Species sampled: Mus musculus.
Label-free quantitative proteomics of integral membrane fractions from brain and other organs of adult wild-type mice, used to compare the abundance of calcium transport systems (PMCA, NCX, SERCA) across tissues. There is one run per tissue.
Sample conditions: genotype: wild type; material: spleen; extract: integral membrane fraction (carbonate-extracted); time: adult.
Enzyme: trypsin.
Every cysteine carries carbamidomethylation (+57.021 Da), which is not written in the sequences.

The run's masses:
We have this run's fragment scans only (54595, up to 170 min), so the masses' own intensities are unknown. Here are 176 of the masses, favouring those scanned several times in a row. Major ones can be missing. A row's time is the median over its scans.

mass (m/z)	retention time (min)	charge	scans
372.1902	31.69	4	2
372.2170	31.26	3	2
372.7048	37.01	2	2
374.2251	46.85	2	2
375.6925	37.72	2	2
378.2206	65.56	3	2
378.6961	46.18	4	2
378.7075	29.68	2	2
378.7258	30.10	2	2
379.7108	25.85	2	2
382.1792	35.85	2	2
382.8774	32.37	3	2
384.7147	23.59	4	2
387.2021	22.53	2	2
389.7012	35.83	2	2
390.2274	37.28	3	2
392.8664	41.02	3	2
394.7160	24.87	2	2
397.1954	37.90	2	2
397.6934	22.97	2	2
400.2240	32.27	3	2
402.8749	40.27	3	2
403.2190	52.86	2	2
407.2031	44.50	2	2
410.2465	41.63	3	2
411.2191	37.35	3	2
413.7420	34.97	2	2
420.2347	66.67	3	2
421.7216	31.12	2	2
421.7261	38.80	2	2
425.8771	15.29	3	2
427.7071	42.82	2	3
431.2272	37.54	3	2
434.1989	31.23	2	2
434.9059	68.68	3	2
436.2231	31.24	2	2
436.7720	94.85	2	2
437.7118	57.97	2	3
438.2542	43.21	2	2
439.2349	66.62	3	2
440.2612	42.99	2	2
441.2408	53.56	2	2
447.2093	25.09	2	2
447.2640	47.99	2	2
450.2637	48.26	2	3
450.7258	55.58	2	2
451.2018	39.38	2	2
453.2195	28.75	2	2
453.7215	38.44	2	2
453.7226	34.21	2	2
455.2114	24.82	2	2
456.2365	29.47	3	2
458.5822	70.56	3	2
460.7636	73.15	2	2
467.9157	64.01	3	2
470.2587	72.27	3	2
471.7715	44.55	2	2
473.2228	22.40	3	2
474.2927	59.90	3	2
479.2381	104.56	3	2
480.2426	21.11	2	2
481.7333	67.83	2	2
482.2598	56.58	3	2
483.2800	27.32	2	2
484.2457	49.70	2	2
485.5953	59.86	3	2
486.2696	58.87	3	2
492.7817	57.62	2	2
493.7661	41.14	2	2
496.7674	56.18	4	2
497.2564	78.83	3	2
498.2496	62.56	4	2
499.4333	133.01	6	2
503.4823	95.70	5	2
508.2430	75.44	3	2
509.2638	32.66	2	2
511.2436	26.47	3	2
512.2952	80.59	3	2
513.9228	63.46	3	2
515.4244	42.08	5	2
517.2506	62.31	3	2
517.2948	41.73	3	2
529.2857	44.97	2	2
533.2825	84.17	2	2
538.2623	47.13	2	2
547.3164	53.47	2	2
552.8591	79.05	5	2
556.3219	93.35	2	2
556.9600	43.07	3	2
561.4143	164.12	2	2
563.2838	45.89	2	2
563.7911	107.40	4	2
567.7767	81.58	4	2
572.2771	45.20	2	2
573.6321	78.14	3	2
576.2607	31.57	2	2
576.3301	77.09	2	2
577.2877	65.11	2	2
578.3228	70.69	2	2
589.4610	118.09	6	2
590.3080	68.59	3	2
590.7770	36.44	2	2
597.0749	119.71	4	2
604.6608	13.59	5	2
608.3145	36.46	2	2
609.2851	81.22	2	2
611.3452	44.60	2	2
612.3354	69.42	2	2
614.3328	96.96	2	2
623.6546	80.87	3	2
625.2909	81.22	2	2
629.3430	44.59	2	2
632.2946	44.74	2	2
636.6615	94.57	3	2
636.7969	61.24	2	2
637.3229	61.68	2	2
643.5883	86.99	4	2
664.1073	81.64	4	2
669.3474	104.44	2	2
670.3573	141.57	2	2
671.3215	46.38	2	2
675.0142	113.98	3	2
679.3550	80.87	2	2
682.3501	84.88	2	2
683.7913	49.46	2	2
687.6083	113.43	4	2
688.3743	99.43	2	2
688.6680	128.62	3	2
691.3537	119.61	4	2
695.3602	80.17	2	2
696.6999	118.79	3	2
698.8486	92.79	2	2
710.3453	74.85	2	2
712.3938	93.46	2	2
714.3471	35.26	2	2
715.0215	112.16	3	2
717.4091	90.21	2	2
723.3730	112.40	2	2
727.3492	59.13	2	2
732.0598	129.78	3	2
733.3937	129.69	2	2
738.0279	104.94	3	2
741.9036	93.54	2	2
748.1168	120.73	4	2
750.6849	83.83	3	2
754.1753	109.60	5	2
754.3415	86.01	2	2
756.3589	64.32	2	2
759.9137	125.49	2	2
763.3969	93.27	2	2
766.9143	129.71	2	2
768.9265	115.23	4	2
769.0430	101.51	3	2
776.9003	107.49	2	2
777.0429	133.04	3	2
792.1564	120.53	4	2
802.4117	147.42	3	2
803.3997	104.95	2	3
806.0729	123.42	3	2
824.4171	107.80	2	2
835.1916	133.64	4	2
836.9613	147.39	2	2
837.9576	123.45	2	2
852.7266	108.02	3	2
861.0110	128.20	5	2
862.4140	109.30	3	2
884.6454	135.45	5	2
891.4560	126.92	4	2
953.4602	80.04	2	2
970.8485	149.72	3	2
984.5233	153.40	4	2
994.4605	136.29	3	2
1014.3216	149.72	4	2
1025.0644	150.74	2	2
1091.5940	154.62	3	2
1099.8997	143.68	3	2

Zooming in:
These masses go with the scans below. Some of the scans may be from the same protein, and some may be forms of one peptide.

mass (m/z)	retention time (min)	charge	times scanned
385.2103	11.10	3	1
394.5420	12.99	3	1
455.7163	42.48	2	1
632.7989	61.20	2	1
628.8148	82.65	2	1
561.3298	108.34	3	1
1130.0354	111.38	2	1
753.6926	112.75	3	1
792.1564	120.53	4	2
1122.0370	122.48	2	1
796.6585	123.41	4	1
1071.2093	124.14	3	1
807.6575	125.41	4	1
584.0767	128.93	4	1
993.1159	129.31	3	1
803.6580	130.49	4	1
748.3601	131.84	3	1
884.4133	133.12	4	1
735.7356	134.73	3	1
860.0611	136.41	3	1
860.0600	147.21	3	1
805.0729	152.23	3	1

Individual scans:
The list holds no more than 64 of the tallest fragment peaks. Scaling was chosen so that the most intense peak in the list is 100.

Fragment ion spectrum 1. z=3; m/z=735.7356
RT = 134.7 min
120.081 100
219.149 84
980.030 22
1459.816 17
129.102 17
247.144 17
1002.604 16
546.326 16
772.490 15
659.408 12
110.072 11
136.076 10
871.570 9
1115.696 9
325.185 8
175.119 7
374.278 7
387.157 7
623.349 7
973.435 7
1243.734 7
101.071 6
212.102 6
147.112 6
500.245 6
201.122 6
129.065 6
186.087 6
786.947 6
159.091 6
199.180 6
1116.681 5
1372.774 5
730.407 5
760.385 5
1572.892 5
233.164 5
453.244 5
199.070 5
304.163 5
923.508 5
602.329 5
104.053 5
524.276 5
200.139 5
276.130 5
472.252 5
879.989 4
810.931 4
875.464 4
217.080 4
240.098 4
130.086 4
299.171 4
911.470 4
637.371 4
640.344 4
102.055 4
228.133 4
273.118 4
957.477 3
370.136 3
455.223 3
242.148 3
Hits:
1. FVGGSGQISEQIMVLLGDKVK: firm
Source protein: Amine oxidase [flavin-containing] A (Maoa, Q64133)
Peaks accounted for: 101.071 [imm. Q]; 102.055 [imm. E]; 104.053 [imm. M]; 120.081 [imm. F]; 129.102 [y1-H2O]; 130.086 [y1-NH3]; 147.112 [y1]; 186.087 [int GQ]; 199.070 [int SE-H2O]; 201.122 [int IS]; 217.080 [int SE]; 219.149 [a2]; 242.148 [int QI]; 247.144 [b2]; 273.118 [int SGQ]; 299.171 [int GQI]; 304.163 [b3]; 374.278 [y3]; 546.326 [y5]; 659.408 [y6]; 730.407 [y13²⁺]; 772.490 [y7]; 786.947 [y14²⁺]; 871.570 [y8]; 980.030 [y19²⁺]; 1002.604 [y9]; 1115.696 [y10]; 1243.734 [y11]; 1372.774 [y12]; 1459.816 [y13]; 1572.892 [y14]

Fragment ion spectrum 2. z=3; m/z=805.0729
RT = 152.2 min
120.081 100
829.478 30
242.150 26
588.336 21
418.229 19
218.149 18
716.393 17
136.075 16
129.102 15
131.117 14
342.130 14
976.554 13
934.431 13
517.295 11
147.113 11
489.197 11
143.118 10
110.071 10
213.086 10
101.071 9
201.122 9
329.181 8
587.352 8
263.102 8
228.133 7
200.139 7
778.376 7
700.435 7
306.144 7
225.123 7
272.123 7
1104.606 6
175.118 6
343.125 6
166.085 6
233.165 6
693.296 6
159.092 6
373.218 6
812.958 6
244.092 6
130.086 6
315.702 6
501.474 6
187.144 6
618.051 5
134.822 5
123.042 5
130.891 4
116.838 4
Hits:
1. IQPDEFFGIFDQFLQAVAEAK: firm
Source protein: Disheveled-associated activator of morphogenesis 1 (Daam1, Q8BPM0)
Peaks accounted for: 101.071 [imm. Q]; 120.081 [imm. F]; 129.102 [y1-H2O]; 130.086 [y1-NH3]; 147.113 [y1]; 200.139 [y2-H2O]; 201.122 [y2-NH3]; 213.086 [int PD]; 218.149 [y2]; 225.123 [b2-NH3]; 242.150 [b2]; 244.092 [int DQ]; 263.102 [int FD]; 272.123 [int AEA]; 329.181 [y3-H2O]; 342.130 [int PDE]; 418.229 [y4]; 489.197 [int PDEF]; 517.295 [y5]; 588.336 [y6]; 716.393 [y7]; 829.478 [y8]; 934.431 [b8]; 976.554 [y9]; 1104.606 [y10]

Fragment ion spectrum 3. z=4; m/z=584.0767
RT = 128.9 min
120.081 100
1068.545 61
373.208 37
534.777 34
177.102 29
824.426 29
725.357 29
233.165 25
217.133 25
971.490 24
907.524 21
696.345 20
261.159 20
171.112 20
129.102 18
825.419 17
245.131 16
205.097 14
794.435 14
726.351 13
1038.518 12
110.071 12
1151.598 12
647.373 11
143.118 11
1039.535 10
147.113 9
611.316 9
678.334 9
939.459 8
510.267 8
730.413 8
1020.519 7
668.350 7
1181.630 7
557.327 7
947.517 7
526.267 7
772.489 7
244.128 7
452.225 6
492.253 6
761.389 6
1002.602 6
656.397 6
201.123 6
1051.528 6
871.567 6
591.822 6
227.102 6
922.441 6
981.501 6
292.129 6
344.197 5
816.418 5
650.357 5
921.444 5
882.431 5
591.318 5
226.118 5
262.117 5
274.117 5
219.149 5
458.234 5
Against scan 1, the neutral mass is about 128.09 Da heavier. Recurring here: that scan's y1, y7, y8, y9 and y13²⁺.
Hits:
1. KFVGGSGQISEQIMVLLGDKVK: good
Source protein: Amine oxidase [flavin-containing] A (Maoa, Q64133)
Peaks accounted for: 120.081 [imm. F]; 129.102 [y1-H2O]; 147.113 [y1]; 730.413 [y13²⁺]; 761.389 [b8]; 772.489 [y7]; 871.567 [y8]; 1002.602 [y9]
Probable co-eluting peptide: IGFGSFVDKTVLPFVNTHPEK (4+), giving 171.112 [b2]; 373.208 [y3]; 510.267 [y4]; 611.316 [y5]; 725.357 [y6]; 824.426 [y7]; 971.490 [y8]; 1068.545 [y9]; 1181.630 [y10]

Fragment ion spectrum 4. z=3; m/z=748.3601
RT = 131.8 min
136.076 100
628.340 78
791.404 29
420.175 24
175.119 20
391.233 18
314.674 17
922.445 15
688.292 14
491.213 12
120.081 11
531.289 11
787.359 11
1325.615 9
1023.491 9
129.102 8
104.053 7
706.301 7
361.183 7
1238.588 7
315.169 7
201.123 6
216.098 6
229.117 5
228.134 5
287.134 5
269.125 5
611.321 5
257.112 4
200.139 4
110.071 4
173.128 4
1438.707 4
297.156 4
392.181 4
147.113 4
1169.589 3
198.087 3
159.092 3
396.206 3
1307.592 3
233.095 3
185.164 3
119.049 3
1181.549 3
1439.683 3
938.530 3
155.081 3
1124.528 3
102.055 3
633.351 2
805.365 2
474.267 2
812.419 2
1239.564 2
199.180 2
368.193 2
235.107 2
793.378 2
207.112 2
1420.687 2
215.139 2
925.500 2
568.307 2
Hits:
1. [+27.9949]-DLYANTVLSGGTTMYPGIADR: tentative
2. [+27.9949]-DLYANTVLSGGTTMYPGLADR: tentative
Source protein: Actin, cytoplasmic 1 (Actb, P60710) (or a close relative)
Peaks accounted for, taking the likeliest candidate: 104.053 [imm. M]; 136.076 [imm. Y]; 155.081 [int PG]; 173.128 [int TV-CO]; 175.119 [y1]; 198.087 [int NT-H2O]; 201.123 [int TV]; 207.112 [int YA-CO]; 216.098 [int NT]; 229.117 [a2]; 233.095 [int TM]; 235.107 [int YA]; 257.112 [b2]; 269.125 [int ANT-H2O]; 287.134 [int ANT]; 314.674 [y6²⁺]; 361.183 [y3]; 392.181 [a3]; 396.206 [y7²⁺]; 420.175 [b3]; 474.267 [y4]; 491.213 [b4]; 531.289 [y5]; 628.340 [y6]; 688.292 [b6-H2O]; 706.301 [b6]; 787.359 [b7-H2O]; 791.404 [y7]; 805.365 [b7]; 922.445 [y8]; 1023.491 [y9]; 1238.588 [y12]; 1307.592 [y13-H2O]; 1325.615 [y13]; 1420.687 [y14-H2O]; 1438.707 [y14]

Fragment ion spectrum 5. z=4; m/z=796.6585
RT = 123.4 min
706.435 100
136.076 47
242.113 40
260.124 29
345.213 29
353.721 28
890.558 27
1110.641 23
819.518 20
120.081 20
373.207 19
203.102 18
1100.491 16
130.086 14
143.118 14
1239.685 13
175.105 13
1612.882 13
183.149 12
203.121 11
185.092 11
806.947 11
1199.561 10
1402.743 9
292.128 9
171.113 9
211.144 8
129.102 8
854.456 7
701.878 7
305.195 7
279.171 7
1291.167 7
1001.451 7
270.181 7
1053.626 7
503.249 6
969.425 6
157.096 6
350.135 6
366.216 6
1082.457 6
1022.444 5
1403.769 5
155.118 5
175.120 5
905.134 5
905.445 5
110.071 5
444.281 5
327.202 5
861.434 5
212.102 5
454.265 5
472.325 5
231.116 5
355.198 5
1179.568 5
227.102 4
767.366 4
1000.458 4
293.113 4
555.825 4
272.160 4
Hits:
1. TTGIVMDSGDGVTHTVPIYEGYALPHAILR: firm
Source protein: Actin, cytoplasmic 1 (Actb, P60710) (or a close relative)
Peaks accounted for: 110.071 [imm. H]; 129.102 [int GV-CO]; 136.076 [imm. Y]; 143.118 [int GI-CO]; 157.096 [int GV]; 171.113 [int GI]; 175.105 [a2]; 175.120 [y1]; 183.149 [int PI-CO]; 185.092 [b2-H2O]; 203.102 [b2]; 203.121 [int VM-CO]; 211.144 [int PI]; 231.116 [int VM]; 242.113 [b3-H2O]; 260.124 [b3]; 270.181 [int GIV]; 272.160 [int TGI]; 292.128 [int GYA]; 293.113 [int YE]; 305.195 [y5²⁺]; 345.213 [a4]; 350.135 [int YEG]; 353.721 [y6²⁺]; 355.198 [b4-H2O]; 373.207 [b4]; 454.265 [b5-H2O]; 472.325 [y4]; 503.249 [int PIYE]; 555.825 [y10²⁺]; 701.878 [y12²⁺]; 706.435 [y6]; 806.947 [y14²⁺]; 819.518 [y7]; 890.558 [y8]; 1053.626 [y9]; 1110.641 [y10]; 1239.685 [y11]; 1291.167 [y24²⁺]; 1402.743 [y12]; 1612.882 [y14]

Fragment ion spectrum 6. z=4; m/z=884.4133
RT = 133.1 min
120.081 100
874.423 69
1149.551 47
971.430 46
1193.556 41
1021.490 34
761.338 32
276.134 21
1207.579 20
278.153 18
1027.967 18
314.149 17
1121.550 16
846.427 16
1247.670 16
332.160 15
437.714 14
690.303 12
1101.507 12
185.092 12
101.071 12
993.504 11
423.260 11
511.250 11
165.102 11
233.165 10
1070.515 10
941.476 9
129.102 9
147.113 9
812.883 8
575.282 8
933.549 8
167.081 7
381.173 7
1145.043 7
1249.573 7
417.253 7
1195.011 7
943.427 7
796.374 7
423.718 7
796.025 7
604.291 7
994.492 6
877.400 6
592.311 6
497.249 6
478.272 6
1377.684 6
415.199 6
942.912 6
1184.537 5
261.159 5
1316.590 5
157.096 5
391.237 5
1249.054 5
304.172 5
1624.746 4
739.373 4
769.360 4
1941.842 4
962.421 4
Hits:
1. FRCPEALFQPSFLGMESCGIHETTFNSIMK: firm
Source protein: Actin, cytoplasmic 1 (Actb, P60710) (or a close relative)
Peaks accounted for: 101.071 [imm. Q]; 120.081 [imm. F]; 129.102 [y1-H2O]; 147.113 [y1]; 157.096 [int PS-CO]; 167.081 [int PS-H2O]; 185.092 [int PS]; 233.165 [int LF-CO]; 261.159 [int LF]; 276.134 [int FQ]; 278.153 [y2]; 304.172 [b2]; 314.149 [int PSF-H2O]; 332.160 [int PSF]; 381.173 [b6²⁺]; 391.237 [y3]; 437.714 [b7²⁺]; 478.272 [y4]; 511.250 [b8²⁺]; 575.282 [b9²⁺]; 592.311 [y5]; 604.291 [y10²⁺]; 690.303 [b5]; 739.373 [y6]; 761.338 [b6]; 769.360 [y13²⁺]; 796.025 [y21³⁺]; 812.883 [y14²⁺]; 846.427 [a7]; 874.423 [b7]; 877.400 [y15²⁺]; 941.476 [y8]; 942.912 [y16²⁺]; 962.421 [y17-H2O²⁺]; 971.430 [y17²⁺]; 1021.490 [b8]; 1027.967 [y18²⁺]; 1070.515 [y9]; 1101.507 [y19²⁺]; 1121.550 [a9]; 1149.551 [b9]; 1184.537 [y21-H2O²⁺]; 1193.556 [y21²⁺]; 1207.579 [y10]; 1249.054 [y22-NH3²⁺]; 1316.590 [b11-NH3]; 1377.684 [y12]; 1624.746 [y14]; 1941.842 [y17]

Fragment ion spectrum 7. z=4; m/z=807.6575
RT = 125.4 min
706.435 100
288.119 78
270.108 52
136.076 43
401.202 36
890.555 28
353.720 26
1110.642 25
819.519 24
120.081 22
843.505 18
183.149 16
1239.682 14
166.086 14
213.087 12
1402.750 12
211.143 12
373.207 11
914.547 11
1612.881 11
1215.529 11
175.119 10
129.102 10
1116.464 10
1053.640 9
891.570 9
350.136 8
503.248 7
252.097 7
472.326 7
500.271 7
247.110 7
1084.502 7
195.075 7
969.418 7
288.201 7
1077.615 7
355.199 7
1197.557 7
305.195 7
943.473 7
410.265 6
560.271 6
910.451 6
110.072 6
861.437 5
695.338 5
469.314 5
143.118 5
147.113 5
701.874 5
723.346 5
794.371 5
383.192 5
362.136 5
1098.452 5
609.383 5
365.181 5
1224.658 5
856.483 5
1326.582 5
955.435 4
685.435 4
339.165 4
Against scan 5, the neutral mass is about 44.00 Da heavier. The peaks in common include scan 5's y6²⁺, y7, y8, y10, y11, y12, y12²⁺ and y14.
Hits:
1. [+27.9949]-TTGIVM[+15.9949]DSGDGVTHTVPIYEGYALPHAILR: good
Source protein: Actin, cytoplasmic 1 (Actb, P60710) (or a close relative)
Peaks accounted for: 110.072 [imm. H]; 136.076 [imm. Y]; 175.119 [y1]; 183.149 [int PI-CO]; 211.143 [int PI]; 213.087 [b2-H2O]; 247.110 [int VM[+15.9949]]; 270.108 [b3-H2O]; 288.119 [b3]; 288.201 [y2]; 305.195 [y5²⁺]; 350.136 [int YEG]; 353.720 [y6²⁺]; 362.136 [int VM[+15.9949]D]; 373.207 [a4]; 383.192 [b4-H2O]; 401.202 [b4]; 410.265 [y7²⁺]; 472.326 [y4]; 500.271 [b5]; 503.248 [int PIYE]; 560.271 [int PIYEG]; 609.383 [y5]; 701.874 [y12²⁺]; 706.435 [y6]; 819.519 [y7]; 856.483 [y15²⁺]; 890.555 [y8]; 1110.642 [y10]; 1239.682 [y11]; 1402.750 [y12]; 1612.881 [y14]

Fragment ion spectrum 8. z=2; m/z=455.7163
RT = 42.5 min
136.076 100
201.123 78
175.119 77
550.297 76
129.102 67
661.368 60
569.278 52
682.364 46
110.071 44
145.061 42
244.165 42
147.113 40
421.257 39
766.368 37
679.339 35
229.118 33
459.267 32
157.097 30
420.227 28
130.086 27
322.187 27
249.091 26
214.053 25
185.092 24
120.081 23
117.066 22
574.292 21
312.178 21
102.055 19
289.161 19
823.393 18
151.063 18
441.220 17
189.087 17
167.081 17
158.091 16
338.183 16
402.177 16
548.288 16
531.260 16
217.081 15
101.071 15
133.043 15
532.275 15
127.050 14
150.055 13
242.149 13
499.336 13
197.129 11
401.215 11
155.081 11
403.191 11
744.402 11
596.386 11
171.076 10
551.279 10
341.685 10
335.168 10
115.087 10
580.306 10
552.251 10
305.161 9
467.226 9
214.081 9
Hits:
1. SGSEEVFR: firm
Source protein: Disheveled-associated activator of morphogenesis 1 (Daam1, Q8BPM0)
Peaks accounted for: 102.055 [imm. E]; 117.066 [a2]; 120.081 [imm. F]; 127.050 [b2-H2O]; 145.061 [b2]; 158.091 [y1-NH3]; 175.119 [y1]; 214.081 [b3-H2O]; 305.161 [y2-NH3]; 322.187 [y2]; 403.191 [y7-H2O²⁺]; 421.257 [y3]; 550.297 [y4]; 679.339 [y5]; 766.368 [y6]; 823.393 [y7]

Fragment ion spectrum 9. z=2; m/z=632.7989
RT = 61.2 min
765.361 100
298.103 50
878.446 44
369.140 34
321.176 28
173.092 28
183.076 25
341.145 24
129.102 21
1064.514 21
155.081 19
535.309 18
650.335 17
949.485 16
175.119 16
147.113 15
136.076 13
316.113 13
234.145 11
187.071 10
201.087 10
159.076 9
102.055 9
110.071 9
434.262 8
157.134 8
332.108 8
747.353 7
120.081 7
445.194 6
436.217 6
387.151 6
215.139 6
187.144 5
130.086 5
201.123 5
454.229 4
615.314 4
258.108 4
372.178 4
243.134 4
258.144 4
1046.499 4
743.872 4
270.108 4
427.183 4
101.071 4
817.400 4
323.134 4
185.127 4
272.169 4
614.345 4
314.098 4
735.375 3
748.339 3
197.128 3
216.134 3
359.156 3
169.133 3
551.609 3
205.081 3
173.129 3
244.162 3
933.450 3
Hits:
1. EADAIDDTLSSK: firm
Source protein: Disheveled-associated activator of morphogenesis 1 (Daam1, Q8BPM0)
Peaks accounted for: 102.055 [a1]; 129.102 [y1-H2O]; 130.086 [y1-NH3]; 147.113 [y1]; 157.134 [int AI-CO]; 159.076 [int AD-CO]; 173.092 [a2]; 173.129 [int LS-CO]; 183.076 [b2-H2O]; 185.127 [int AI]; 187.071 [int AD]; 187.144 [int TL-CO]; 197.128 [int TL-H2O]; 201.087 [b2]; 201.123 [int LS]; 215.139 [int TL]; 216.134 [y2-H2O]; 234.145 [y2]; 258.108 [int ADA]; 298.103 [b3-H2O]; 314.098 [int DDT-H2O]; 316.113 [b3]; 321.176 [y3]; 332.108 [int DDT]; 359.156 [a4]; 369.140 [b4-H2O]; 387.151 [b4]; 434.262 [y4]; 445.194 [int IDDT]; 535.309 [y5]; 650.335 [y6]; 747.353 [y7-H2O]; 748.339 [y7-NH3]; 765.361 [y7]; 878.446 [y8]; 949.485 [y9]; 1046.499 [y10-H2O]; 1064.514 [y10]

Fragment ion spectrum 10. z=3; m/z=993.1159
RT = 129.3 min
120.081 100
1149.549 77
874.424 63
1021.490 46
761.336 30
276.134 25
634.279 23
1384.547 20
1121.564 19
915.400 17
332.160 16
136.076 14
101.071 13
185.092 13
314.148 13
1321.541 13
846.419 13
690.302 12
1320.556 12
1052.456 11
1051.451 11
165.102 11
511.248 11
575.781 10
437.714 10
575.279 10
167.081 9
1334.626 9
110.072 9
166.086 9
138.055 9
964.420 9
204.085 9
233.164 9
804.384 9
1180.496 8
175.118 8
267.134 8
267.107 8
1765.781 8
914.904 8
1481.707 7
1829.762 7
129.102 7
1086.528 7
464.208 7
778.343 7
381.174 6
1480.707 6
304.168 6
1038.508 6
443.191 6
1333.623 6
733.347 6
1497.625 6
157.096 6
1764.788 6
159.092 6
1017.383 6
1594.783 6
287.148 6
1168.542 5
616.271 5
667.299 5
Compared with scan 6, the neutral mass is about 557.30 Da lighter. Recurring here: that scan's b6, b6²⁺, b7, b7²⁺, b8, b8²⁺, b9 and b9²⁺. Moved by the same mass, divided by the ion's charge: scan 6's y17 to 1384.547 (y12 here), y21²⁺ to 914.904 (y16²⁺ here).
Hits:
1. FRCPEALFQPSFLGM[+15.9949]ESCGIHETTF: firm
Source protein: Actin, cytoplasmic 1 (Actb, P60710) (or a close relative)
Peaks accounted for: 101.071 [imm. Q]; 110.072 [imm. H]; 120.081 [imm. F]; 157.096 [int PS-CO]; 166.086 [y1]; 167.081 [int PS-H2O]; 185.092 [int PS]; 267.107 [int HE]; 267.134 [y2]; 276.134 [int FQ]; 287.148 [b2-NH3]; 314.148 [int PSF-H2O]; 332.160 [int PSF]; 381.174 [b6²⁺]; 437.714 [b7²⁺]; 464.208 [b3]; 511.248 [b8²⁺]; 575.279 [b9²⁺]; 575.781 [b9²⁺ isotope]; 616.271 [y5-H2O]; 634.279 [y5]; 690.302 [b5]; 733.347 [a6]; 761.336 [b6]; 804.384 [y7]; 874.424 [b7]; 914.904 [y16²⁺]; 964.420 [y8]; 1021.490 [b8]; 1051.451 [y9]; 1052.456 [y18²⁺]; 1149.549 [b9]; 1180.496 [y10]; 1320.556 [y12-CH4SO]; 1333.623 [b11]; 1334.626 [b11 isotope]; 1384.547 [y12]; 1480.707 [b12]; 1481.707 [b12 isotope]; 1497.625 [y13]; 1764.788 [y16-CH4SO]; 1765.781 [y16-CH4SO isotope]

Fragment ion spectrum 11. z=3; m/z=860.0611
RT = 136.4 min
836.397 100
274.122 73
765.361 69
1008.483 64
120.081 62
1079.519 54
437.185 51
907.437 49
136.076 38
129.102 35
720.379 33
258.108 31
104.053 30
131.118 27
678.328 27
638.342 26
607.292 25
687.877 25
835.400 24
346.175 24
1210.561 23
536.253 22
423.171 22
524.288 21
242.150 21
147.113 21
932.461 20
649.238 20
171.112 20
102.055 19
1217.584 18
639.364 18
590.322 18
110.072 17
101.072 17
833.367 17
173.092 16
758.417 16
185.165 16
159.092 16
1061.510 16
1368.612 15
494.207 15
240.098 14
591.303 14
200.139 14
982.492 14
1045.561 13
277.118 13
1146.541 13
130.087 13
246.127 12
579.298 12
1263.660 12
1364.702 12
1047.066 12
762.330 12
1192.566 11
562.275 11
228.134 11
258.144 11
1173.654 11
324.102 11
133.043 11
Hits:
1. LCYVALDFEQEMATAASSSS[+27.9949]LEK: tentative
2. LCYVALDFEQEMATAASSS[+27.9949]SLEK: tentative
Source protein: Actin, cytoplasmic 1 (Actb, P60710) (or a close relative)
Peaks accounted for, taking the likeliest candidate: 101.072 [imm. Q]; 102.055 [imm. E]; 104.053 [imm. M]; 120.081 [imm. F]; 129.102 [y1-H2O]; 130.087 [y1-NH3]; 133.043 [imm. C(cam)]; 136.076 [imm. Y]; 147.113 [y1]; 171.112 [int VA]; 173.092 [int AT]; 240.098 [int EQ-H2O]; 246.127 [a2]; 258.108 [int EQ]; 258.144 [y2-H2O]; 274.122 [b2]; 277.118 [int FE]; 324.102 [int CY]; 423.171 [int CYV]; 437.185 [b3]; 494.207 [int CYVA]; 536.253 [b4]; 579.298 [a5]; 591.303 [y5]; 607.292 [b5]; 678.328 [y6]; 720.379 [b6]; 765.361 [y7]; 835.400 [b7]; 836.397 [y8]; 907.437 [y9]; 1008.483 [y10]; 1061.510 [y11-H2O]; 1079.519 [y11]; 1210.561 [y12]; 1368.612 [b11]

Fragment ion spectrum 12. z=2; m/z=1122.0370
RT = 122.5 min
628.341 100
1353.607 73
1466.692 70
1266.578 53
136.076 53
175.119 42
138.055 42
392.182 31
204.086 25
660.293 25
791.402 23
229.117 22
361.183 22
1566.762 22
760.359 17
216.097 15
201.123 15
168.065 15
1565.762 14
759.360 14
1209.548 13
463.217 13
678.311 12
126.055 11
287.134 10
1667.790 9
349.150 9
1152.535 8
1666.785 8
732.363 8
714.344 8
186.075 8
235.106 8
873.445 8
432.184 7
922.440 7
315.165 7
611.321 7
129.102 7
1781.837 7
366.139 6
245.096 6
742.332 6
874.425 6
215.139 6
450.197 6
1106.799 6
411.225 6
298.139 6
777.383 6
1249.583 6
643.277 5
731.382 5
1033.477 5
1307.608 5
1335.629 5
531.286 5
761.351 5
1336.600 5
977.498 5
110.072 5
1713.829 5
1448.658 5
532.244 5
Hits:
1. DLYANTVLSGGTT[+27.9949]MYPGIADR: tentative
2. DLYANTVLSGGTT[+27.9949]MYPGLADR: tentative
3. DLYANTVLSGGT[+27.9949]TMYPGIADR: speculative
Source protein: Actin, cytoplasmic 1 (Actb, P60710) (or a close relative)
Peaks accounted for, taking the likeliest candidate: 136.076 [imm. Y]; 175.119 [y1]; 201.123 [a2]; 216.097 [int NT]; 229.117 [b2]; 235.106 [int YA]; 287.134 [int ANT]; 315.165 [int NTV]; 349.150 [int YAN]; 361.183 [y3]; 392.182 [b3]; 450.197 [int YANT]; 463.217 [b4]; 531.286 [y5]; 611.321 [y6-NH3]; 628.341 [y6]; 660.293 [b6-H2O]; 678.311 [b6]; 759.360 [b7-H2O]; 760.359 [b7-NH3]; 777.383 [b7]; 791.402 [y7]; 873.445 [b8-NH3]; 922.440 [y8]; 977.498 [b9]; 1033.477 [y9-H2O]; 1152.535 [y10]; 1209.548 [y11]; 1266.578 [y12]; 1336.600 [y13-NH3]; 1353.607 [y13]; 1466.692 [y14]; 1565.762 [y15]; 1566.762 [y15 isotope]

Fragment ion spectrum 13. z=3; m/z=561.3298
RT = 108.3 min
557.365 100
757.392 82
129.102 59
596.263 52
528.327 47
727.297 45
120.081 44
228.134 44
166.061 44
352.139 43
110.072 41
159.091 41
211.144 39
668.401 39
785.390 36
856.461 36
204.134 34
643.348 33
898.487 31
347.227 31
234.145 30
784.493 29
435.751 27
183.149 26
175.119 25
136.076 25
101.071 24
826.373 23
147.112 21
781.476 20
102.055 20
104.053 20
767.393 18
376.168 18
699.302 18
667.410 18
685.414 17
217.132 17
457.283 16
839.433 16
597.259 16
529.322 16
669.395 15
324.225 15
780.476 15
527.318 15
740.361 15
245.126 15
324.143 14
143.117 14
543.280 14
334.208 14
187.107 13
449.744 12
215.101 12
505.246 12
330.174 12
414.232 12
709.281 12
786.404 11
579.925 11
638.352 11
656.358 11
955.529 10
Hits:
1. K[+27.9949]KELEEIVQPIISK: tentative
2. KK[+27.9949]ELEEIVQPIISK: tentative
3. [+27.9949]-KKELEEIVQPIISK: speculative
Source protein: Endoplasmic reticulum chaperone BiP (Hspa5, P20029)
Peaks accounted for, taking the likeliest candidate: 101.071 [imm. Q]; 102.055 [imm. E]; 129.102 [a1]; 147.112 [y1]; 234.145 [y2]; 324.225 [int PII]; 334.208 [y6-H2O²⁺]; 347.227 [y3]; 414.232 [b3]; 449.744 [b7²⁺]; 527.318 [b4]; 557.365 [y5]; 638.352 [b5-H2O]; 656.358 [b5]; 667.410 [y6-H2O]; 668.401 [y6-NH3]; 685.414 [y6]; 767.393 [b6-H2O]; 784.493 [y7]; 785.390 [b6]; 898.487 [b7]

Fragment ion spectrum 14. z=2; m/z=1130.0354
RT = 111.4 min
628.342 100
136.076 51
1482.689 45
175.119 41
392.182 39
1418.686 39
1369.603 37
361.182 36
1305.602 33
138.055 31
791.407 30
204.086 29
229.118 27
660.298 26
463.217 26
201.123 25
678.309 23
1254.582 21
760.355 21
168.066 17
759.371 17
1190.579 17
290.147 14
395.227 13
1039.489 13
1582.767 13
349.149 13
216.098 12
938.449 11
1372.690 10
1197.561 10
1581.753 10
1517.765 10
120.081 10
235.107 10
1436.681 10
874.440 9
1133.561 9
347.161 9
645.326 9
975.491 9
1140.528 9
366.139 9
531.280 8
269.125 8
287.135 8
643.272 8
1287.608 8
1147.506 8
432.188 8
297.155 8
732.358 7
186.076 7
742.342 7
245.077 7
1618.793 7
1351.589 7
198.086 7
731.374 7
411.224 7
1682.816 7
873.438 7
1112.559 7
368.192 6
Hits:
1. DLYANTVLS[+27.9949]GGTTM[+15.9949]YPGIADR: tentative
2. DLYANTVLS[+27.9949]GGTTM[+15.9949]YPGLADR: tentative
Source protein: Actin, cytoplasmic 1 (Actb, P60710) (or a close relative)
Peaks accounted for, taking the likeliest candidate: 136.076 [imm. Y]; 175.119 [y1]; 198.086 [int NT-H2O]; 201.123 [a2]; 216.098 [int NT]; 229.118 [b2]; 235.107 [int YA]; 269.125 [int ANT-H2O]; 287.135 [int ANT]; 290.147 [y2]; 349.149 [int YAN]; 361.182 [y3]; 392.182 [b3]; 463.217 [b4]; 531.280 [y5]; 628.342 [y6]; 660.298 [b6-H2O]; 678.309 [b6]; 759.371 [b7-H2O]; 760.355 [b7-NH3]; 791.407 [y7]; 873.438 [b8-NH3]; 874.440 [y8-CH4SO]; 938.449 [y8]; 975.491 [y9-CH4SO]; 1039.489 [y9]; 1133.561 [y11-CH4SO]; 1140.528 [y10]; 1190.579 [y12-CH4SO]; 1197.561 [y11]; 1254.582 [y12]; 1305.602 [y13-CH4SO]; 1351.589 [y13-H2O]; 1369.603 [y13]; 1418.686 [y14-CH4SO]; 1482.689 [y14]; 1517.765 [y15-CH4SO]; 1581.753 [y15]; 1582.767 [y15 isotope]; 1682.816 [y16]

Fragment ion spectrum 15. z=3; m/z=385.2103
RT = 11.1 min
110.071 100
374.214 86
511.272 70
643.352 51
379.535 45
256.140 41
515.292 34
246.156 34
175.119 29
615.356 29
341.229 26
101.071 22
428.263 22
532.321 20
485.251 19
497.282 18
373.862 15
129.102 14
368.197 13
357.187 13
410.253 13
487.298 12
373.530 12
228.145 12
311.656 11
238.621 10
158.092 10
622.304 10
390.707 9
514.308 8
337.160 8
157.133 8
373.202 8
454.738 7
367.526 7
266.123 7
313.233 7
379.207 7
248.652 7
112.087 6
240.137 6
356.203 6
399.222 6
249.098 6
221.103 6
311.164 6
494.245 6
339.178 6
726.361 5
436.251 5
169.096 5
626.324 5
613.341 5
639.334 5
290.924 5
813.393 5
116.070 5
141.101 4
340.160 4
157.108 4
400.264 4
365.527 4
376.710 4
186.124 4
Hits:
1. RALSSQHQAR: firm
Source protein: Endoplasmic reticulum chaperone BiP (Hspa5, P20029)
Peaks accounted for: 101.071 [imm. Q]; 110.071 [imm. H]; 112.087 [imm. R-NH3]; 157.108 [y1-H2O]; 158.092 [y1-NH3]; 175.119 [y1]; 228.145 [b2]; 246.156 [y2]; 256.140 [y4²⁺]; 266.123 [int QH]; 311.656 [y5-NH3²⁺]; 313.233 [a3]; 337.160 [int HQA]; 341.229 [b3]; 356.203 [y3-H2O]; 357.187 [y3-NH3]; 374.214 [y3]; 379.207 [parent-H2O³⁺]; 379.535 [parent-NH3³⁺]; 390.707 [b7²⁺]; 400.264 [a4]; 410.253 [b4-H2O]; 428.263 [b4]; 454.738 [b8²⁺]; 487.298 [a5]; 494.245 [y4-NH3]; 497.282 [b5-H2O]; 511.272 [y4]; 515.292 [b5]; 615.356 [a6]; 622.304 [y5-NH3]; 626.324 [b6-NH3]; 639.334 [y5]; 643.352 [b6]; 726.361 [y6]; 813.393 [y7]

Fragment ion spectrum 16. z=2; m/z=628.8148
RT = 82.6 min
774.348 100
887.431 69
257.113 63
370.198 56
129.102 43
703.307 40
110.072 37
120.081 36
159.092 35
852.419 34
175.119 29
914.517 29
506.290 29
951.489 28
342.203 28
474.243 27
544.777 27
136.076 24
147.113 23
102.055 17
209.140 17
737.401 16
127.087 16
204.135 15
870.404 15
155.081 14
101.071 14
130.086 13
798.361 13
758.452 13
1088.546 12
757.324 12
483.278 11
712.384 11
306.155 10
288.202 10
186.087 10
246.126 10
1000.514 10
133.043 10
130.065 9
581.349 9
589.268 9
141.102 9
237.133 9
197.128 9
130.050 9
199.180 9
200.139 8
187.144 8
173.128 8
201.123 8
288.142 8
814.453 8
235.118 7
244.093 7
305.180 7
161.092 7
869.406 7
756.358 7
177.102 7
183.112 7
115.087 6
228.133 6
Hits:
1. [+27.9949]-VEIIANDQGNR: good
Source protein: Endoplasmic reticulum chaperone BiP (Hspa5, P20029) (or a close relative)
Peaks accounted for: 101.071 [imm. Q]; 102.055 [imm. E]; 175.119 [y1]; 257.113 [b2]; 342.203 [a3]; 370.198 [b3]; 474.243 [y4]; 483.278 [b4]; 589.268 [y5]; 703.307 [y6]; 757.324 [y7-NH3]; 774.348 [y7]; 870.404 [y8-NH3]; 887.431 [y8]; 1000.514 [y9]

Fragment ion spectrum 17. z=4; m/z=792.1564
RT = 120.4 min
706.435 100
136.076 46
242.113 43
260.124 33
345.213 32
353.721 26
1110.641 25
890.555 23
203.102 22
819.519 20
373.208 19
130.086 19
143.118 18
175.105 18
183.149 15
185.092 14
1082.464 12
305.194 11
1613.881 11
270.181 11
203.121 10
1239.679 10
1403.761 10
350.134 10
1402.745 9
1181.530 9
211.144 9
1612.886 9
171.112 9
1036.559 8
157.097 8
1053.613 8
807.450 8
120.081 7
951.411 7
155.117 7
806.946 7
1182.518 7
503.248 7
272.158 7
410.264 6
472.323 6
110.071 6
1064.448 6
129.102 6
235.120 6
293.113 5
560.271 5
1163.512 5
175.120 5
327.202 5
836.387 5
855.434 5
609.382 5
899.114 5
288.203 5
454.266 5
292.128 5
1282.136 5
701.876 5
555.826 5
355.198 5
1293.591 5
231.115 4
Hits:
1. TTGIVMD[-18.0106]SGDGVTHTVPIYEGYALPHAILR: speculative
2. TTGIVMDSGD[-18.0106]GVTHTVPIYEGYALPHAILR: speculative
3. TTGIVMDSGDGVTHT[-18.0106]VPIYEGYALPHAILR: speculative
4. TTGIVMDSGDGVT[-18.0106]HTVPIYEGYALPHAILR: speculative
Source protein: Actin, cytoplasmic 1 (Actb, P60710) (or a close relative), if the peptide is right
Peaks accounted for, taking the likeliest candidate: 110.071 [imm. H]; 129.102 [int GV-CO]; 136.076 [imm. Y]; 143.118 [int GI-CO]; 157.097 [int GV]; 171.112 [int GI]; 175.105 [a2]; 175.120 [y1]; 183.149 [int PI-CO]; 185.092 [b2-H2O]; 203.102 [b2]; 203.121 [int VM-CO]; 211.144 [int PI]; 231.115 [int VM]; 235.120 [int PH]; 242.113 [b3-H2O]; 260.124 [b3]; 270.181 [int GIV]; 272.158 [int TGI]; 288.203 [y2]; 292.128 [int GYA]; 293.113 [int YE]; 305.194 [y5²⁺]; 345.213 [a4]; 350.134 [int YEG]; 353.721 [y6²⁺]; 355.198 [b4-H2O]; 373.208 [b4]; 410.264 [y7²⁺]; 454.266 [b5-H2O]; 472.323 [y4]; 503.248 [int PIYE]; 555.826 [y10²⁺]; 560.271 [int PIYEG]; 609.382 [y5]; 701.876 [y12²⁺]; 706.435 [y6]; 806.946 [y14²⁺]; 807.450 [y14²⁺ isotope]; 819.519 [y7]; 890.555 [y8]; 1053.613 [y9]; 1110.641 [y10]; 1239.679 [y11]; 1402.745 [y12]; 1612.886 [y14]; 1613.881 [y14 isotope]

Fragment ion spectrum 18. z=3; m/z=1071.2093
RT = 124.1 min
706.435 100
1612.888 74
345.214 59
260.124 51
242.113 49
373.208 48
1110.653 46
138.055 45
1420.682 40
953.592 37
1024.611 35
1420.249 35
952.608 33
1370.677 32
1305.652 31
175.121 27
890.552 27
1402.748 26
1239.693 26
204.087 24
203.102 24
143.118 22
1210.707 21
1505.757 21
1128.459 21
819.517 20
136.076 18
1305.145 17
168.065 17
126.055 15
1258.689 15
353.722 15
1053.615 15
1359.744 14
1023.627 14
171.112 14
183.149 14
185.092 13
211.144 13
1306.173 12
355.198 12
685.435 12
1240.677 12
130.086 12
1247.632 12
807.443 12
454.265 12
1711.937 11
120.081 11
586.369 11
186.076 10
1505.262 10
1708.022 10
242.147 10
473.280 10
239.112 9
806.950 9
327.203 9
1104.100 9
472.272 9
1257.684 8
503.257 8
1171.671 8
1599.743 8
Compared with scan 7, the neutral mass is about 15.99 Da lighter. Recurring here: that scan's y6, y6²⁺, y7, y8, y10, y11, y12 and y14.
Hits:
1. TTGIVMDS[+27.9949]GDGVTHTVPIYEGYALPHAILR: fair
Source protein: Actin, cytoplasmic 1 (Actb, P60710) (or a close relative), if the peptide is right
Peaks accounted for: 136.076 [imm. Y]; 143.118 [int GI-CO]; 171.112 [int GI]; 175.121 [y1]; 183.149 [int PI-CO]; 185.092 [b2-H2O]; 203.102 [b2]; 211.144 [int PI]; 239.112 [int TH]; 242.113 [b3-H2O]; 260.124 [b3]; 345.214 [y6-NH3²⁺]; 353.722 [y6²⁺]; 355.198 [b4-H2O]; 373.208 [b4]; 454.265 [b5-H2O]; 472.272 [b5]; 706.435 [y6]; 806.950 [y14²⁺]; 819.517 [y7]; 890.552 [y8]; 1053.615 [y9]; 1104.100 [y20²⁺]; 1110.653 [y10]; 1239.693 [y11]; 1247.632 [y23²⁺]; 1305.145 [y24²⁺]; 1305.652 [y24²⁺ isotope]; 1370.677 [y25²⁺]; 1402.748 [y12]; 1505.262 [y28²⁺]; 1505.757 [y28²⁺ isotope]; 1599.743 [b16]; 1612.888 [y14]; 1711.937 [y15]

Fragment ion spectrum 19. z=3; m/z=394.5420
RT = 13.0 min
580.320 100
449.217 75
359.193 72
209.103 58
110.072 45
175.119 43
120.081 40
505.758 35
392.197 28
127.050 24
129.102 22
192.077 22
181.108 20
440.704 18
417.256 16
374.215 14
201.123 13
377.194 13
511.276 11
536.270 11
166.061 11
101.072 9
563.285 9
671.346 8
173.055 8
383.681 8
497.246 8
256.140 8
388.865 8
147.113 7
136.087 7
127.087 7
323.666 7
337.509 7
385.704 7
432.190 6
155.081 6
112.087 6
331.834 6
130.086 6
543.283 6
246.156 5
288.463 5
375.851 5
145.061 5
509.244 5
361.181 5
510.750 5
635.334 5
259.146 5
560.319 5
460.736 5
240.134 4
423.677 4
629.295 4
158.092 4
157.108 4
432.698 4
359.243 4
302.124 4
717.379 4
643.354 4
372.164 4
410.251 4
Hits:
1. RALSS[+27.9949]QHQAR: tentative
2. RALS[+27.9949]SQHQAR: speculative
Source protein: Endoplasmic reticulum chaperone BiP (Hspa5, P20029), if the peptide is right
Peaks accounted for, taking the likeliest candidate: 101.072 [imm. Q]; 110.072 [imm. H]; 112.087 [imm. R-NH3]; 157.108 [y1-H2O]; 158.092 [y1-NH3]; 175.119 [y1]; 246.156 [y2]; 256.140 [y4²⁺]; 374.215 [y3]; 388.865 [parent-NH3³⁺]; 410.251 [b4-H2O]; 511.276 [y4]; 543.283 [b5]; 643.354 [a6]; 671.346 [b6]

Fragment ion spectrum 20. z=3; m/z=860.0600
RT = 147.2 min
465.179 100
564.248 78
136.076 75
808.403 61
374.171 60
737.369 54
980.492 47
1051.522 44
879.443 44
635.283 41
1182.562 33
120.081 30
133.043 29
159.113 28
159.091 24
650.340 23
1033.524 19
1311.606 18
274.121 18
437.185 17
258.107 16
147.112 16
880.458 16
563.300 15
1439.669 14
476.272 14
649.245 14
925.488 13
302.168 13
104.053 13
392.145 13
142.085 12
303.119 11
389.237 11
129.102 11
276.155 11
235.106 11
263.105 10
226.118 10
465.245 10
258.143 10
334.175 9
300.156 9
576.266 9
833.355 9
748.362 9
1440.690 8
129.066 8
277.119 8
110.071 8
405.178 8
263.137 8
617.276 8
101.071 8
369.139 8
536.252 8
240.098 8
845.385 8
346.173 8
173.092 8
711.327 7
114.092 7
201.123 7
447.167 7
Hits:
1. [+27.9949]-LCYVALDFEQEMATAASSSSLEK: tentative
Source protein: Actin, cytoplasmic 1 (Actb, P60710) (or a close relative), if the peptide is right
Peaks accounted for: 101.071 [imm. Q]; 104.053 [imm. M]; 114.092 [a1]; 120.081 [imm. F]; 129.102 [y1-H2O]; 133.043 [imm. C(cam)]; 136.076 [imm. Y]; 142.085 [b1]; 147.112 [y1]; 173.092 [int AT]; 201.123 [int SL]; 240.098 [int EQ-H2O]; 258.107 [int EQ]; 258.143 [y2-H2O]; 263.137 [int YV]; 274.121 [a2]; 276.155 [y2]; 277.119 [int FE]; 300.156 [int ALD]; 334.175 [int YVA]; 389.237 [y3]; 392.145 [int DFE]; 405.178 [int FEQ]; 437.185 [a3]; 447.167 [b3-H2O]; 465.179 [b3]; 476.272 [y4]; 536.252 [a4]; 563.300 [y5]; 564.248 [b4]; 617.276 [b5-H2O]; 635.283 [b5]; 650.340 [y6]; 711.327 [y14-H2O²⁺]; 737.369 [y7]; 748.362 [b6]; 808.403 [y8]; 845.385 [b7-H2O]; 879.443 [y9]; 980.492 [y10]; 1033.524 [y11-H2O]; 1051.522 [y11]; 1182.562 [y12]; 1311.606 [y13]; 1439.669 [y14]

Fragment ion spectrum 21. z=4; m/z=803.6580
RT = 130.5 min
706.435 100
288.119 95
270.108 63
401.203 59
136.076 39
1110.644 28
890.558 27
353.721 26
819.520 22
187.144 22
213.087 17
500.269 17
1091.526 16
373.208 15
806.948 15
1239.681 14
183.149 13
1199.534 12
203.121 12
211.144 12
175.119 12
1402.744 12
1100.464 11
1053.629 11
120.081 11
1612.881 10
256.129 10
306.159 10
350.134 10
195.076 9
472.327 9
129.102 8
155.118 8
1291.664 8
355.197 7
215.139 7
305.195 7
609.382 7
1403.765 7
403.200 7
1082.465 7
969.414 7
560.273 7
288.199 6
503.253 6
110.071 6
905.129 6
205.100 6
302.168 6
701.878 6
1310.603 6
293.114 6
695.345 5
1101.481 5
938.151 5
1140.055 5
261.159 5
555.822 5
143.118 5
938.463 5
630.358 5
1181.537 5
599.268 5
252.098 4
Compared with scan 7, the neutral mass is about 16.00 Da lighter. Shared peaks include that scan's y6²⁺, y7, y8, y10, y11, y12, y12²⁺ and y14.
Hits:
1. [+27.9949]-TTGIVMDSGDGVTHTVPIYEGYALPHAILR: good
Source protein: Actin, cytoplasmic 1 (Actb, P60710) (or a close relative)
Peaks accounted for: 110.071 [imm. H]; 136.076 [imm. Y]; 175.119 [y1]; 183.149 [int PI-CO]; 211.144 [int PI]; 213.087 [b2-H2O]; 270.108 [b3-H2O]; 288.119 [b3]; 288.199 [y2]; 293.114 [int YE]; 305.195 [y5²⁺]; 350.134 [int YEG]; 353.721 [y6²⁺]; 373.208 [a4]; 401.203 [b4]; 472.327 [y4]; 500.269 [b5]; 503.253 [int PIYE]; 555.822 [y10²⁺]; 560.273 [int PIYEG]; 609.382 [y5]; 701.878 [y12²⁺]; 706.435 [y6]; 806.948 [y14²⁺]; 819.520 [y7]; 890.558 [y8]; 1053.629 [y9]; 1110.644 [y10]; 1239.681 [y11]; 1402.744 [y12]; 1612.881 [y14]

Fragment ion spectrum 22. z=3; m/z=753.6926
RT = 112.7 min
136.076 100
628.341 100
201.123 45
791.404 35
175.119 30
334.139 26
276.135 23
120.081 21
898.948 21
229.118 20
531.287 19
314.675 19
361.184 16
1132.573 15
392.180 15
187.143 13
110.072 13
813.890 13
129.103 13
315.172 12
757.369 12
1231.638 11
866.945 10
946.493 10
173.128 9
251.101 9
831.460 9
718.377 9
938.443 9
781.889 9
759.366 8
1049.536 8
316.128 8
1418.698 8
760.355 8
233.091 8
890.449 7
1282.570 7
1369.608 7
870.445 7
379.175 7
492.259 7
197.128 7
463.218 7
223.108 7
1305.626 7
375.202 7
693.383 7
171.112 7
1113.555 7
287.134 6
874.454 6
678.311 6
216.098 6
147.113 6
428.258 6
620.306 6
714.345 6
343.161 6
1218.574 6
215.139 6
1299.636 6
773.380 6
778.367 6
Hits:
1. DLYANTVLSGGTT[+27.9949]M[+15.9949]YPGIADR: speculative
2. DLYANTVLSGGT[+27.9949]TM[+15.9949]YPGIADR: speculative
3. DLYANTVLSGGT[+27.9949]TM[+15.9949]YPGLADR: speculative
4. DLYANTVLS[+27.9949]GGTTM[+15.9949]YPGIADR: speculative
Source protein: Actin, cytoplasmic 1 (Actb, P60710) (or a close relative)
Peaks accounted for, taking the likeliest candidate: 136.076 [imm. Y]; 171.112 [int GI]; 175.119 [y1]; 201.123 [a2]; 216.098 [int NT]; 229.118 [b2]; 287.134 [int ANT]; 314.675 [y6²⁺]; 361.184 [y3]; 392.180 [b3]; 463.218 [b4]; 531.287 [y5]; 628.341 [y6]; 678.311 [b6]; 759.366 [b7-H2O]; 760.355 [b7-NH3]; 791.404 [y7]; 890.449 [b8]; 938.443 [y8]; 1218.574 [y12-CH4SO]; 1282.570 [y12]; 1369.608 [y13]; 1418.698 [y14-CH4SO]

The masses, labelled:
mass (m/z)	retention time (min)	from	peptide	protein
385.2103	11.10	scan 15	RALSSQHQAR	Hspa5
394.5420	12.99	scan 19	RALSS[+27.9949]QHQAR (only a guess)	Hspa5, if the peptide is right
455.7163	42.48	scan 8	SGSEEVFR	Daam1
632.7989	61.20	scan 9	EADAIDDTLSSK	Daam1
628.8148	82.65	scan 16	[+27.9949]-VEIIANDQGNR	Hspa5 (or a close relative)
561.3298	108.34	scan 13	K[+27.9949]KELEEIVQPIISK (site uncertain)	Hspa5
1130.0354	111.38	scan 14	DLYANTVLS[+27.9949]GGTTM[+15.9949]YPGIADR (I or L uncertain)	Actb (or a close relative)
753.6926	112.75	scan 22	DLYANTVLSGGTT[+27.9949]M[+15.9949]YPGIADR (site uncertain)	Actb (or a close relative)
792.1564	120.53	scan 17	TTGIVMD[-18.0106]SGDGVTHTVPIYEGYALPHAILR (only a guess)	Actb (or a close relative), if the peptide is right
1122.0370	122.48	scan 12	DLYANTVLSGGTT[+27.9949]MYPGIADR (site uncertain)	Actb (or a close relative)
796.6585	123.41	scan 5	TTGIVMDSGDGVTHTVPIYEGYALPHAILR	Actb (or a close relative)
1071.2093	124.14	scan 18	TTGIVMDS[+27.9949]GDGVTHTVPIYEGYALPHAILR (uncertain)	Actb (or a close relative), if the peptide is right
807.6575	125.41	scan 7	[+27.9949]-TTGIVM[+15.9949]DSGDGVTHTVPIYEGYALPHAILR	Actb (or a close relative)
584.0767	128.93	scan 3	KFVGGSGQISEQIMVLLGDKVK	Maoa
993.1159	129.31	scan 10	FRCPEALFQPSFLGM[+15.9949]ESCGIHETTF	Actb (or a close relative)
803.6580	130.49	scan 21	[+27.9949]-TTGIVMDSGDGVTHTVPIYEGYALPHAILR	Actb (or a close relative)
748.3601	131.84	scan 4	[+27.9949]-DLYANTVLSGGTTMYPGIADR (I or L uncertain)	Actb (or a close relative)
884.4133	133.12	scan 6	FRCPEALFQPSFLGMESCGIHETTFNSIMK	Actb (or a close relative)
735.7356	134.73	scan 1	FVGGSGQISEQIMVLLGDKVK	Maoa
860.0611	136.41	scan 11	LCYVALDFEQEMATAASSSS[+27.9949]LEK (site uncertain)	Actb (or a close relative)
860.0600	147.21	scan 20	[+27.9949]-LCYVALDFEQEMATAASSSSLEK (only a guess)	Actb (or a close relative), if the peptide is right
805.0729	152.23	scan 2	IQPDEFFGIFDQFLQAVAEAK	Daam1

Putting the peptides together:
- Scans 1 and 3: 2 peptides of Amine oxidase [flavin-containing] A (Maoa, Q64133). These scans cover residues 218-239 of its 526 residues.
- Scans 2, 8 and 9: 3 peptides of Disheveled-associated activator of morphogenesis 1 (Daam1, Q8BPM0). These scans cover residues 667-678, 798-805 and 966-986 of its 1077 residues.
- Scans 4, 5, 6, 7, 10, 11, 12, 14, 21 and 22: 5 peptides of Actin, cytoplasmic 1 (Actb, P60710). These scans cover residues 148-177, 216-238, 255-284 and 292-312 of its 375 residues. Each could also come from a close relative. Scans 17, 18 and 20 may belong here too.
- Scans 13, 15 and 16: 3 peptides of Endoplasmic reticulum chaperone BiP (Hspa5, P20029). These scans cover residues 51-61, 298-307 and 621-634 of its 655 residues. 1 of the peptides could also come from a close relative. Scan 19 may belong here too.